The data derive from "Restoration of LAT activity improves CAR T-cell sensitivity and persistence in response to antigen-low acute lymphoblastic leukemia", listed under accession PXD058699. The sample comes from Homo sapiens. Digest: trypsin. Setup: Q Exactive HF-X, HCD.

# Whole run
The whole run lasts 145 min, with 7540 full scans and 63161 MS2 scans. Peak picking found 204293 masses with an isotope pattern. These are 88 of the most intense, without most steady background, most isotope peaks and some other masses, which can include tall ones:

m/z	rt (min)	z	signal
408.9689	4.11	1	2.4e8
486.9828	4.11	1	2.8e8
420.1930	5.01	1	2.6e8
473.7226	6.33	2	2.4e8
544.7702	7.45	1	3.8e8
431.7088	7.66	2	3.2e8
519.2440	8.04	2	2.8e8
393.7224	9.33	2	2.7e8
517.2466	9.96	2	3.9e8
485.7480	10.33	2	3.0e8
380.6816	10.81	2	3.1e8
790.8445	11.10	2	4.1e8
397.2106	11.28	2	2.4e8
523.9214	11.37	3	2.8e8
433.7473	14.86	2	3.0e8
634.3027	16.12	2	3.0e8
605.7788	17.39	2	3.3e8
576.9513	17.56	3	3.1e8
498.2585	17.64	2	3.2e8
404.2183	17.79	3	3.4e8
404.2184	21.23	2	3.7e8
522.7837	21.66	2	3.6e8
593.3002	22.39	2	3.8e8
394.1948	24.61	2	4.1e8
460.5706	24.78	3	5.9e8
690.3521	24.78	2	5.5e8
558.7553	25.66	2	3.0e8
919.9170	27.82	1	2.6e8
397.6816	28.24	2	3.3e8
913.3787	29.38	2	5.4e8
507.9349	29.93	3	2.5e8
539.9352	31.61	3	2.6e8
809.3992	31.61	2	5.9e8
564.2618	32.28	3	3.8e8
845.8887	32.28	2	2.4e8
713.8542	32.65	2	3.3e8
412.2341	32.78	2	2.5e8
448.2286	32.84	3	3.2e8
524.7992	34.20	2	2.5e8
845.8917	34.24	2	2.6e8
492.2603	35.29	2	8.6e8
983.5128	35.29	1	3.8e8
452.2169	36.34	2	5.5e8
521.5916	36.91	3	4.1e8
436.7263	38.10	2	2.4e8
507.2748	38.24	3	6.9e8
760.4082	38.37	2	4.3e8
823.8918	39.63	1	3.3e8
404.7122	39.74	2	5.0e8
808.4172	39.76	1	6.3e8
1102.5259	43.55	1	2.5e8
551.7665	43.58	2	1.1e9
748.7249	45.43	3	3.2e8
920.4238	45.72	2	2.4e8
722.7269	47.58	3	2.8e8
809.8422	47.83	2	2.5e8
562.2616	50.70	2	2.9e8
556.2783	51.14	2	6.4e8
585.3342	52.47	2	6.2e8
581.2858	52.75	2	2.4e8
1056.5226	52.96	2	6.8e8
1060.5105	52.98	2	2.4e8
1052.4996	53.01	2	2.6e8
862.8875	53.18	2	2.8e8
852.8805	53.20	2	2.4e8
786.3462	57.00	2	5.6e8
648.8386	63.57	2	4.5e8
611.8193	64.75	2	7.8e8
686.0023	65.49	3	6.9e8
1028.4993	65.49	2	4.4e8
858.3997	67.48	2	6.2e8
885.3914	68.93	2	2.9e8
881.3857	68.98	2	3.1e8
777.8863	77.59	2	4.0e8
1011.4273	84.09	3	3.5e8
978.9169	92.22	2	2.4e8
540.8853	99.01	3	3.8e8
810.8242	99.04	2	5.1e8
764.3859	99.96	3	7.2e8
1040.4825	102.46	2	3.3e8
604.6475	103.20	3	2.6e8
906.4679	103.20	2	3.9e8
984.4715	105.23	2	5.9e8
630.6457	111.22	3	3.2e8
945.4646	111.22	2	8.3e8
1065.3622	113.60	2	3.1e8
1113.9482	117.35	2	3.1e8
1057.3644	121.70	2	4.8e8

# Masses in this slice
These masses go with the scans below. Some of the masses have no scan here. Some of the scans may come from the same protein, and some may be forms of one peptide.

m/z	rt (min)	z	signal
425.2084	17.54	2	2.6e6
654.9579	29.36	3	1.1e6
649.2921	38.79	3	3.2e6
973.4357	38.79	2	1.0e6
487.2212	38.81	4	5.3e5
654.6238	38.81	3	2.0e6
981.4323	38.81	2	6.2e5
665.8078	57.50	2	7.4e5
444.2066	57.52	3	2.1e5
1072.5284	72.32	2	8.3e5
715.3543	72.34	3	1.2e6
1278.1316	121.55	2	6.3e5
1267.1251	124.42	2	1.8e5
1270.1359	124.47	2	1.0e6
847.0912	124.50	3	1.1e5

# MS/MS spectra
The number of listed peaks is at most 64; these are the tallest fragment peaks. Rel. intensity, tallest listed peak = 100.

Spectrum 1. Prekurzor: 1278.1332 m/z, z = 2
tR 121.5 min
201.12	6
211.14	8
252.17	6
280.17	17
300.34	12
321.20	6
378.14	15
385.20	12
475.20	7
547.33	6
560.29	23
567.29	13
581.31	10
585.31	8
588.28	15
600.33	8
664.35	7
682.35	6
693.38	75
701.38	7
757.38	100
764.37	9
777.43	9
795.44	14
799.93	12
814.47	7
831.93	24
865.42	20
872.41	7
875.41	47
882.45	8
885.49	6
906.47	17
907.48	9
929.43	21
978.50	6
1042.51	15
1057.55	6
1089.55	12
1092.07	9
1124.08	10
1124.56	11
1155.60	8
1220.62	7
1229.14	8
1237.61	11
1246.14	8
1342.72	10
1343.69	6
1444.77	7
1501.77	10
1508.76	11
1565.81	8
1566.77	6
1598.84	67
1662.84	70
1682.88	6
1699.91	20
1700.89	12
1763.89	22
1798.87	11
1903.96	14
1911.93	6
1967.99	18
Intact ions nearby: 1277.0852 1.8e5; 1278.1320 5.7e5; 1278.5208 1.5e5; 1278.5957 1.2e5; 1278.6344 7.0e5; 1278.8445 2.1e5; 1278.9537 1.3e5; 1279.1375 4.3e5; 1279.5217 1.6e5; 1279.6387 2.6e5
Peaks accounted for: y3 +GM[Oxidation]R[Label:13C(6)] = 385.20 | y6 +PFQ = 757.38 | y7 +D = 872.41 | y8 +G = 929.43 | y9 +L = 1042.51 | y10 +L = 1155.60 | y13 +PQQ = 1508.76 | y14 +G = 1565.81 | y15 +P = 1662.84 | y15^2 = 831.93 | y16 +T = 1763.89 | y16^2 = 882.45 | y18 +GF = 1967.99 | y20^2 +PI = 1089.55 | b2 +IP = 211.14 | b3 +S[Phospho] = 378.14 | b4 +P = 475.20 | b5 +I = 588.28 | b17 = 1798.87 | y3-CH4SO = 321.20 | y6-CH4SO = 693.38 | y8-CH4SO = 865.42 | y13-CH4SO = 1444.77 | y15-CH4SO = 1598.84 | y21-H3PO4^2 = 1124.08 | b3-H3PO4 = 280.17 | b6-H3PO4 = 547.33 | b8-H3PO4 = 795.44 | b8-H2O = 875.41 | b17-H3PO4 = 1700.89 | a5 = 560.29 | precursor-H3PO4^2 = 1229.14 | precursor-CH4SO^2 = 1246.14
Possible sequences:
1. IPS[Phospho]PIGFTPGPQQLLGDPFQGM[Oxidation]R[Label:13C(6)]: 99%
Protein: Eukaryotic translation initiation factor 4E transporter (EIF4ENIF1, Q9NRA8)

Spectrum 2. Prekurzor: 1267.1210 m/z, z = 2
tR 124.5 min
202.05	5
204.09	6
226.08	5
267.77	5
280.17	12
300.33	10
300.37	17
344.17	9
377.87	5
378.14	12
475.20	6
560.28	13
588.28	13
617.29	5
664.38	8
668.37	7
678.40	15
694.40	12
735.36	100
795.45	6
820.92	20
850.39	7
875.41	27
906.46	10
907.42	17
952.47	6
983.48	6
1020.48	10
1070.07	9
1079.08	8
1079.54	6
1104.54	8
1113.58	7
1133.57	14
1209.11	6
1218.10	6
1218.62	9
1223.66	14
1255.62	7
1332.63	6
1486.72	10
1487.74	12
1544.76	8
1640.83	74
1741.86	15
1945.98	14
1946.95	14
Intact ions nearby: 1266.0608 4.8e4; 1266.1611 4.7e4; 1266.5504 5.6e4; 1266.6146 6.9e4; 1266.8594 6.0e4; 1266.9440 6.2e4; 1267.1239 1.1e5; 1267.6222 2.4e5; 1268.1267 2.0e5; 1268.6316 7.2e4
Relative to scan 1, the neutral mass is about 22.02 Da lighter. The peaks in common include that scan's b3, b4 and b5. Moved by the same mass: that scan's y6 to 735.36, y7 to 850.39, y8 to 907.42, y9 to 1020.48, y10 to 1133.57.
Peaks accounted for: y6 = 735.36 | y7 +D = 850.39 | y8 +G = 907.42 | y9 +L = 1020.48 | y10 +L = 1133.57 | y15 = 1640.83 | y15^2 = 820.92 | y16 +T = 1741.86 | y18 +GF = 1945.98 | b3 +IPS[Phospho] = 378.14 | b4 +P = 475.20 | b5 +I = 588.28 | b3-H3PO4 = 280.17 | b7-H3PO4 = 694.40 | b8-H3PO4 = 795.45 | b8-H2O = 875.41 | a5 = 560.28
Possible sequences:
1. IPS[Phospho]PIGFTPGPQQLLGDPFQGMR: 90%
Protein: Eukaryotic translation initiation factor 4E transporter (EIF4ENIF1, Q9NRA8)

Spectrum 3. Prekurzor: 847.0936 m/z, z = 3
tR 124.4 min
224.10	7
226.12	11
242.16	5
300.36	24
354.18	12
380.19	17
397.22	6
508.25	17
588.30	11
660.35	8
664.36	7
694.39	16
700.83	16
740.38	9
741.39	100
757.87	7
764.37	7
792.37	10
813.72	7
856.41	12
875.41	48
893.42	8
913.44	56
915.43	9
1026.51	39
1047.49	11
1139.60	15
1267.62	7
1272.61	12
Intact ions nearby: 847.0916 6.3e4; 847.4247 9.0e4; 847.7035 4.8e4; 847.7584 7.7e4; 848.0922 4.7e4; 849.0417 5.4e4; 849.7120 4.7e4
Against scan 2, this peptide measures about 6.03 Da heavier. Shifted by that mass: scan 2's y6 to 741.39, y7 to 856.41, y8 to 913.44, y9 to 1026.51, y10 to 1139.60.
Peaks accounted for: y6 = 741.39 | y7 +D = 856.41 | y8 +G = 913.44 | y9 +L = 1026.51 | y10 +L = 1139.60 | b7 = 792.37 | b8 +T = 893.42 | b10 +PG = 1047.49 | b12 +PQ = 1272.61 | b7-H3PO4 = 694.39 | b8-H2O = 875.41 | a7 = 764.37 | int PQ = 226.12 | int PQQ = 354.18 | int PGPQ = 380.19 | int PGPQQ = 508.25
Possible sequences:
1. IPS[Phospho]PIGFTPGPQQLLGDPFQGMR[Label:13C(6)]: 85%
2. none of these: 15%
Protein: Eukaryotic translation initiation factor 4E transporter (EIF4ENIF1, Q9NRA8)

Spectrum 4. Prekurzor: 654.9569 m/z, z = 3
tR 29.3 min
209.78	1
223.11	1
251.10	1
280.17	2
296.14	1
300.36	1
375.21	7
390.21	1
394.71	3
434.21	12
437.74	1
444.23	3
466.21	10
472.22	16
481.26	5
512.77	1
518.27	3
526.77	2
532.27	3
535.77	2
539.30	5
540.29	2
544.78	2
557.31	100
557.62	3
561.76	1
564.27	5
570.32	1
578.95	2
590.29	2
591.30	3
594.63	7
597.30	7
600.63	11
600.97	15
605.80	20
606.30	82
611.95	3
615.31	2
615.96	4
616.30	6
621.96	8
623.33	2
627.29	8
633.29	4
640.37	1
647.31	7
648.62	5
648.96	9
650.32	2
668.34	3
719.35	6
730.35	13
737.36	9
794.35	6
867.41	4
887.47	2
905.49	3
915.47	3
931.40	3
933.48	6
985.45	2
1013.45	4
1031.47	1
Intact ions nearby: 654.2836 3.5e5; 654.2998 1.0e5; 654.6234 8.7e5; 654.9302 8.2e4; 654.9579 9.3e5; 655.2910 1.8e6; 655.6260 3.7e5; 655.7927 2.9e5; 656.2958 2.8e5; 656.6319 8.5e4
Peaks accounted for: y3 +QSR = 390.21 | y4 +Q = 518.27 | y5 +E = 647.31 | y6 +M[Oxidation] = 794.35 | y7 +H = 931.40 | y7^2 = 466.21 | y9^2 +PV = 564.27 | b6 = 668.34 | b9 +S[Phospho]PV = 1031.47 | y6-CH4SO = 730.35 | y7-CH4SO = 867.41 | y7-CH4SO^2 = 434.21 | y9-CH4SO^2 = 532.27 | b6-H2O = 650.32 | b7-H3PO4 = 737.36 | b9-H3PO4 = 933.48 | b9-H2O = 1013.45 | b10-H3PO4^2 = 535.77 | precursor-H3PO4^3 = 621.96 | precursor-CH4SO^3 = 633.29 | precursor-H2O^3 = 648.62 | precursor-NH3^3 = 648.96
Possible sequences:
1. EPVRADS[Phospho]PVHM[Oxidation]EQQSR isolated at M+1: 90%
Protein: Mediator of RNA polymerase II transcription subunit 26 (MED26, O95402)

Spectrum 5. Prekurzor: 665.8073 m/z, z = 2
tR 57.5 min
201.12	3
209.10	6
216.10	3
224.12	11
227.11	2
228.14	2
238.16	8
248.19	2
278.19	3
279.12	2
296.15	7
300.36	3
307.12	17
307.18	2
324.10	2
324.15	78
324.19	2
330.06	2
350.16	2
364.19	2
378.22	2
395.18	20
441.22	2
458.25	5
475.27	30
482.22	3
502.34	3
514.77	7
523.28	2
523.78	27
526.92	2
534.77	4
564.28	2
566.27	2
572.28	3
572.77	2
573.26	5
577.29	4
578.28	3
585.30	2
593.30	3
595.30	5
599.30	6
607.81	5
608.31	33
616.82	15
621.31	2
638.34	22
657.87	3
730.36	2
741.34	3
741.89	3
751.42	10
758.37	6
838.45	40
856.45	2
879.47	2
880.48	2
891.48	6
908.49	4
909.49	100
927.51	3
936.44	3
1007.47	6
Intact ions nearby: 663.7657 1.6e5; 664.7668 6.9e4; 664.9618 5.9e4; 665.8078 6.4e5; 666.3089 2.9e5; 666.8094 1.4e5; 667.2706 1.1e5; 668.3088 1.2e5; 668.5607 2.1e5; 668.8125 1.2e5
Peaks accounted for: y2 +GR[Label:13C(6)] = 238.16 | y8 = 936.44 | y9 +A = 1007.47 | y10^2 +H = 572.77 | b2 +WH = 324.15 | b3 +A = 395.18 | b4 +S = 482.22 | b5 +L = 595.30 | b6 +Y = 758.37 | y3-H3PO4 = 307.18 | y4-H3PO4 = 378.22 | y5-H3PO4 = 475.27 | y6-H3PO4 = 638.34 | y7-H3PO4 = 751.42 | y8-H3PO4 = 838.45 | y9-H3PO4 = 909.49 | y10-H3PO4^2 = 523.78 | b5-H2O = 577.29 | a2 = 296.15 | precursor-H3PO4^2 = 616.82 | int SL = 201.12 | int HA = 209.10 | int SLY = 364.19
Possible sequences:
1. WHASLYPAS[Phospho]GR[Label:13C(6)]: 99%
Protein: Eukaryotic translation initiation factor 4E transporter (EIF4ENIF1, Q9NRA8)

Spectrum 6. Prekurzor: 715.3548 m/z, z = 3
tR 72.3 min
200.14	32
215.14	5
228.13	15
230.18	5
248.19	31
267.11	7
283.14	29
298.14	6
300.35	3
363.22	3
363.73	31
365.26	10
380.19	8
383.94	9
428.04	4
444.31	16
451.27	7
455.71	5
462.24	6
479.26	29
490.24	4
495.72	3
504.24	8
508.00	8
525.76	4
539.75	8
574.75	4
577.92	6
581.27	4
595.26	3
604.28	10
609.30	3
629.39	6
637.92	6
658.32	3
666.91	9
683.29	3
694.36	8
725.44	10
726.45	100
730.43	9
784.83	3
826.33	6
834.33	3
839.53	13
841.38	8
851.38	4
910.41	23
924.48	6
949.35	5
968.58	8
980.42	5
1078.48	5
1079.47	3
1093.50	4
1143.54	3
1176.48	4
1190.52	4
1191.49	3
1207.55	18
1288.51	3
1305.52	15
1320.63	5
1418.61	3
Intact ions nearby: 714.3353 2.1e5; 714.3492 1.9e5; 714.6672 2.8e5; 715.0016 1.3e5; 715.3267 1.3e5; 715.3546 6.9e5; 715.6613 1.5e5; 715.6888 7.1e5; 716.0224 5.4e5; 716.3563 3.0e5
Peaks accounted for: y2 +PK[Label:2H(4)] = 248.19 | y4 +PV = 444.31 | y6 +GQ = 629.39 | y7 +P = 726.45 | y7^2 = 363.73 | y8 +I = 839.53 | y9 +E = 968.58 | b2 +NL = 228.13 | b5 +ESH = 581.27 | b6 +L = 694.36 | b7 +M[Oxidation] = 841.38 | b10 +S[Phospho]PA = 1176.48 | b11 +E = 1305.52 | b12 +I = 1418.61 | y2-H2O = 230.18 | b8-H3PO4 = 910.41 | b8-H3PO4^2 = 455.71 | b9-H3PO4^2 = 504.24 | b10-H3PO4^2 = 539.75 | b11-H3PO4 = 1207.55 | b11-NH3 = 1288.51 | b11-H3PO4^2 = 604.28 | b12-H3PO4 = 1320.63 | a2 = 200.14 | int PGQ = 283.14 | int PAE = 298.14 | int PGQP = 380.19 | int PGQPV = 479.26
Possible sequences:
1. NLESHLM[Oxidation]S[Phospho]PAEIPGQPVPK[Label:2H(4)]: 99%
Protein: Eukaryotic translation initiation factor 4E transporter (EIF4ENIF1, Q9NRA8)

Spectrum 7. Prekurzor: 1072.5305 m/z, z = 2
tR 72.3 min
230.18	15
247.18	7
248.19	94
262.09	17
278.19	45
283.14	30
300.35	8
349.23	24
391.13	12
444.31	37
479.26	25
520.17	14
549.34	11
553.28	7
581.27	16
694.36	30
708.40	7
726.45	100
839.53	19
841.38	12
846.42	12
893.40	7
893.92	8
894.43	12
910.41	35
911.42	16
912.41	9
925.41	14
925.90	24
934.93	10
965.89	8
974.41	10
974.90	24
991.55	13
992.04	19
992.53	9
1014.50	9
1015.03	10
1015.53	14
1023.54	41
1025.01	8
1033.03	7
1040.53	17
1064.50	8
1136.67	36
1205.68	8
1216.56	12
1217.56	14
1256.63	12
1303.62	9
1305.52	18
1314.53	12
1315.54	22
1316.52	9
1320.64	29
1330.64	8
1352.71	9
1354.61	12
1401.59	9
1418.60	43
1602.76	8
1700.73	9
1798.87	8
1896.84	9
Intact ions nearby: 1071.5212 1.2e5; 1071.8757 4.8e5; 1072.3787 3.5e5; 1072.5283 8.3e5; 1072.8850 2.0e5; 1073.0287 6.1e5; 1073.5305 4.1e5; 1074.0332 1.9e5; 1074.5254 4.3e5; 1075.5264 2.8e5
The same neutral mass as scan 6, in a different charge state and at about the same time. Recurring here: that scan's b6, b7, b11, b12, y2, y4, y7 and y8.
Peaks accounted for: y2 +PK[Label:2H(4)] = 248.19 | y4 +PV = 444.31 | y7 +PGQ = 726.45 | y8 +I = 839.53 | y11 +PAE = 1136.67 | y16^2 = 894.43 | b5 = 581.27 | b6 +L = 694.36 | b7 +M[Oxidation] = 841.38 | b11 = 1305.52 | b12 +I = 1418.60 | b15 +PGQ = 1700.73 | b17 +PV = 1896.84 | y2-H2O = 230.18 | y12-H3PO4 = 1205.68 | y13-H3PO4 = 1352.71 | b8-H3PO4 = 910.41 | b12-H3PO4 = 1320.64 | b12-CH4SO = 1354.61 | b12-NH3 = 1401.59 | b15-H3PO4 = 1602.76 | b17-H3PO4 = 1798.87 | a5 = 553.28 | precursor-H3PO4^2 = 1023.54 | precursor-CH4SO^2 = 1040.53 | int PGQ = 283.14 | int PGQPV = 479.26
Possible sequences:
1. NLESHLM[Oxidation]S[Phospho]PAEIPGQPVPK[Label:2H(4)]: 99%
Protein: Eukaryotic translation initiation factor 4E transporter (EIF4ENIF1, Q9NRA8)

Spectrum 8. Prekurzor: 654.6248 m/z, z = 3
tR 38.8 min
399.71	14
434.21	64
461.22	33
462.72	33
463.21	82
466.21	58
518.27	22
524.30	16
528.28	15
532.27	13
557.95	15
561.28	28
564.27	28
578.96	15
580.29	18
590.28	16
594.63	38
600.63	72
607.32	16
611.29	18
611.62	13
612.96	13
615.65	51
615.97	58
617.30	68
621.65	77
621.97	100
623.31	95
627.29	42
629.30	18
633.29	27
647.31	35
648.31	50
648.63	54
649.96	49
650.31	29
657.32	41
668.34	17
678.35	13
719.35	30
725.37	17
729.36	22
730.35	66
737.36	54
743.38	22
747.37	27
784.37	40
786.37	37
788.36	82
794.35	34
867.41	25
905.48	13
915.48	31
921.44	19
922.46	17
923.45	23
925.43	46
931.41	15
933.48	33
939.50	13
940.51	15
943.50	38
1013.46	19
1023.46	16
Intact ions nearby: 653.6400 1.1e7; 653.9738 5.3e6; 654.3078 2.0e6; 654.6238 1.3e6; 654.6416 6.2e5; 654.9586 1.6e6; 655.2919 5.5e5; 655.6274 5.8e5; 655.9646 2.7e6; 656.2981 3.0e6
Peaks accounted for: y4 = 518.27 | y5 +E = 647.31 | y6 +M[Oxidation] = 794.35 | y7 +H = 931.41 | y7^2 = 466.21 | y9^2 +PV = 564.27 | b6 = 668.34 | y5-H2O = 629.30 | y6-CH4SO = 730.35 | y7-CH4SO = 867.41 | y7-CH4SO^2 = 434.21 | y9-CH4SO^2 = 532.27 | b7-H3PO4 = 737.36 | b9-H3PO4 = 933.48 | b9-H2O = 1013.46 | precursor-CH4SO^3 = 633.29 | precursor-H2O^3 = 648.63
Possible sequences:
1. EPVRADS[Phospho]PVHM[Oxidation]EQQSR: 90%
Protein: Mediator of RNA polymerase II transcription subunit 26 (MED26, O95402)

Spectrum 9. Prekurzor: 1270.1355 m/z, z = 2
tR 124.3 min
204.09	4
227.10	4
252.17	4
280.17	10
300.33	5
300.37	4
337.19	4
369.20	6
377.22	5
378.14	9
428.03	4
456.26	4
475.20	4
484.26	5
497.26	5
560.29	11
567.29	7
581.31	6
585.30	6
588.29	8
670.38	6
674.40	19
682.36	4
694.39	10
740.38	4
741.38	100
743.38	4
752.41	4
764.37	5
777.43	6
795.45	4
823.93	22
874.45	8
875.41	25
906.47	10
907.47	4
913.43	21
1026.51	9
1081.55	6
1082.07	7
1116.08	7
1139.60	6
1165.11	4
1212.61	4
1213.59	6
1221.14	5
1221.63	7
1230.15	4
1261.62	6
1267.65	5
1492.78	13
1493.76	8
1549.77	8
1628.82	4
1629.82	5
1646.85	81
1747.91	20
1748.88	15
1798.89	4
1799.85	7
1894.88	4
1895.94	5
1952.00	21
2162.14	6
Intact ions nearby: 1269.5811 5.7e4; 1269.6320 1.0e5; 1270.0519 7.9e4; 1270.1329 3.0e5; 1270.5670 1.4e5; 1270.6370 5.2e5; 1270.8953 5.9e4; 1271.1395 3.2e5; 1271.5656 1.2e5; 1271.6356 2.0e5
Same neutral mass as scan 3, at another charge and at about the same time. Recurring here: that scan's y6, y8, y9 and y10.
Peaks accounted for: y3 +GMR[Label:13C(6)] = 369.20 | y4 +Q = 497.26 | y6 +PF = 741.38 | y8 +GD = 913.43 | y9 +L = 1026.51 | y10 +L = 1139.60 | y11 +Q = 1267.65 | y13 +PQ = 1492.78 | y15 +PG = 1646.85 | y15^2 = 823.93 | y16 +T = 1747.91 | y16^2 = 874.45 | y18 +GF = 1952.00 | y20 +PI = 2162.14 | y20^2 = 1081.55 | y22^2 +PS[Phospho] = 1213.59 | b3 +IPS[Phospho] = 378.14 | b4 +P = 475.20 | b5 +I = 588.29 | b17 = 1798.89 | b18 +P = 1895.94 | y15-H2O = 1628.82 | y15-NH3 = 1629.82 | y21-H3PO4^2 = 1116.08 | b3-H3PO4 = 280.17 | b4-H3PO4 = 377.22 | b7-H3PO4 = 694.39 | b8-H3PO4 = 795.45 | b8-H2O = 875.41 | a5 = 560.29 | precursor-H3PO4^2 = 1221.14 | precursor-NH3^2 = 1261.62
Possible sequences:
1. IPS[Phospho]PIGFTPGPQQLLGDPFQGMR[Label:13C(6)]: 99%
Protein: Eukaryotic translation initiation factor 4E transporter (EIF4ENIF1, Q9NRA8)

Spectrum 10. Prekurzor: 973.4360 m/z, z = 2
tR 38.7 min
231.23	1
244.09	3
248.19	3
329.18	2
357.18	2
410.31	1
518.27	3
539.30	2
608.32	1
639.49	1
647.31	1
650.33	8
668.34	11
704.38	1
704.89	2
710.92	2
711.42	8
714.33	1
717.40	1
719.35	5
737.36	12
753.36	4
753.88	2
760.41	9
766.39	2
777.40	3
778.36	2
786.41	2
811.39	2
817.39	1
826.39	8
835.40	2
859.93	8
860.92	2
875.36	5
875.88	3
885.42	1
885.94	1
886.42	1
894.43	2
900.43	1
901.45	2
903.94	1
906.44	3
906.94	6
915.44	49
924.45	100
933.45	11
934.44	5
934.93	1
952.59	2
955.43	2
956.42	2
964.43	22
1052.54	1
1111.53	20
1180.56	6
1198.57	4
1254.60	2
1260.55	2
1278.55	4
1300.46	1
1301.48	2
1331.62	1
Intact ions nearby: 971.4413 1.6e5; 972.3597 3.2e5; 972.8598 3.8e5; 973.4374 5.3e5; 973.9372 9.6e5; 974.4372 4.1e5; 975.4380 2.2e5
Against scan 8, this peptide measures about 16.00 Da lighter. Recurring here: that scan's b6, y4 and y5.
Peaks accounted for: y4 = 518.27 | y5 +E = 647.31 | y9 = 1111.53 | b6 = 668.34 | y10-H3PO4 = 1180.56 | y14-H3PO4^2 = 811.39 | y15-H3PO4^2 = 859.93 | b6-H2O = 650.33 | b7-H3PO4 = 737.36 | precursor-H3PO4^2 = 924.45 | precursor-H2O^2 = 964.43 | int PVRAD = 539.30
Possible sequences:
1. EPVRADS[Phospho]PVHMEQQSR: 90%
Protein: Mediator of RNA polymerase II transcription subunit 26 (MED26, O95402)

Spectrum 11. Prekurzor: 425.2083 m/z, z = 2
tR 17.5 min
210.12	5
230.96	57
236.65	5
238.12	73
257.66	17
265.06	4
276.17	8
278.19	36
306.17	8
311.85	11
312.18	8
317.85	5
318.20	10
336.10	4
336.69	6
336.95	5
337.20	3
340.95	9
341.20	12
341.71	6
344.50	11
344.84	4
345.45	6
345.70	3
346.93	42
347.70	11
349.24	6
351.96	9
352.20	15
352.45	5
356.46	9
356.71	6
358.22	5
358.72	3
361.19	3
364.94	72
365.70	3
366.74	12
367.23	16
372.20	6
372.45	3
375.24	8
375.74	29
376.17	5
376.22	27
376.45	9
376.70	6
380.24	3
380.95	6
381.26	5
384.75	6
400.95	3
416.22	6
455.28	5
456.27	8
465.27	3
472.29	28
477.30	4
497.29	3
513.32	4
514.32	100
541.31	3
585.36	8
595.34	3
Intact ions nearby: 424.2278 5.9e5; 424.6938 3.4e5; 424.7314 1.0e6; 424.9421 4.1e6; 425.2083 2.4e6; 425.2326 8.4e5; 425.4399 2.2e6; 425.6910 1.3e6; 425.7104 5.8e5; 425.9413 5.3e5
Peaks accounted for: y2 +HR[Label:13C(6)] = 318.20 | y4 +PV = 514.32 | y4^2 = 257.66 | y5 +A = 585.36 | y6^2 +P = 341.71 | b2 +S[Phospho]P = 265.06 | b3 +A = 336.10 | y4-NH3 = 497.29 | b3-H3PO4 = 238.12 | precursor-H3PO4^2 = 376.22
Possible sequences:
1. S[Phospho]PAPVHR[Label:13C(6)]: 90%
Protein: Eukaryotic translation initiation factor 4E transporter (EIF4ENIF1, Q9NRA8)

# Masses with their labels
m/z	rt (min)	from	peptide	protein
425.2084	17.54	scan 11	S[Phospho]PAPVHR[Label:13C(6)]	EIF4ENIF1
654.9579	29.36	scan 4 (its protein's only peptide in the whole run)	EPVRADS[Phospho]PVHM[Oxidation]EQQSR isolated at M+1	MED26 (rests on one peptide)
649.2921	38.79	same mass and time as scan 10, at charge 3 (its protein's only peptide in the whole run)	EPVRADS[Phospho]PVHMEQQSR	MED26 (rests on one peptide)
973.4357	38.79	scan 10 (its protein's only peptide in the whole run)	EPVRADS[Phospho]PVHMEQQSR	MED26 (rests on one peptide)
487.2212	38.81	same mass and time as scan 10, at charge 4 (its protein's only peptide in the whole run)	EPVRADS[Phospho]PVHMEQQSR	MED26 (rests on one peptide)
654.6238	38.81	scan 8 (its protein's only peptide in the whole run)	EPVRADS[Phospho]PVHM[Oxidation]EQQSR	MED26 (rests on one peptide)
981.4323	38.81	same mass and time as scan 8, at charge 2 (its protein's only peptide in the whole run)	EPVRADS[Phospho]PVHM[Oxidation]EQQSR	MED26 (rests on one peptide)
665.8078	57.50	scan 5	WHASLYPAS[Phospho]GR[Label:13C(6)]	EIF4ENIF1
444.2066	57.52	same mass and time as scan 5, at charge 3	WHASLYPAS[Phospho]GR[Label:13C(6)]	EIF4ENIF1
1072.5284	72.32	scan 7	NLESHLM[Oxidation]S[Phospho]PAEIPGQPVPK[Label:2H(4)]	EIF4ENIF1
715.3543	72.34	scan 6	NLESHLM[Oxidation]S[Phospho]PAEIPGQPVPK[Label:2H(4)]	EIF4ENIF1
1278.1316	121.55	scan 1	IPS[Phospho]PIGFTPGPQQLLGDPFQGM[Oxidation]R[Label:13C(6)]	EIF4ENIF1
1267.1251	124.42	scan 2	IPS[Phospho]PIGFTPGPQQLLGDPFQGMR	EIF4ENIF1
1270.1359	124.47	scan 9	IPS[Phospho]PIGFTPGPQQLLGDPFQGMR[Label:13C(6)]	EIF4ENIF1
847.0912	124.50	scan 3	IPS[Phospho]PIGFTPGPQQLLGDPFQGMR[Label:13C(6)]	EIF4ENIF1

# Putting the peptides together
- Scans 1, 2, 3, 5, 6, 7, 9 and 11: 4 peptides of Eukaryotic translation initiation factor 4E transporter (EIF4ENIF1, Q9NRA8). These scans cover residues 66-76, 506-524, 585-607 and 670-676 of its 985 residues.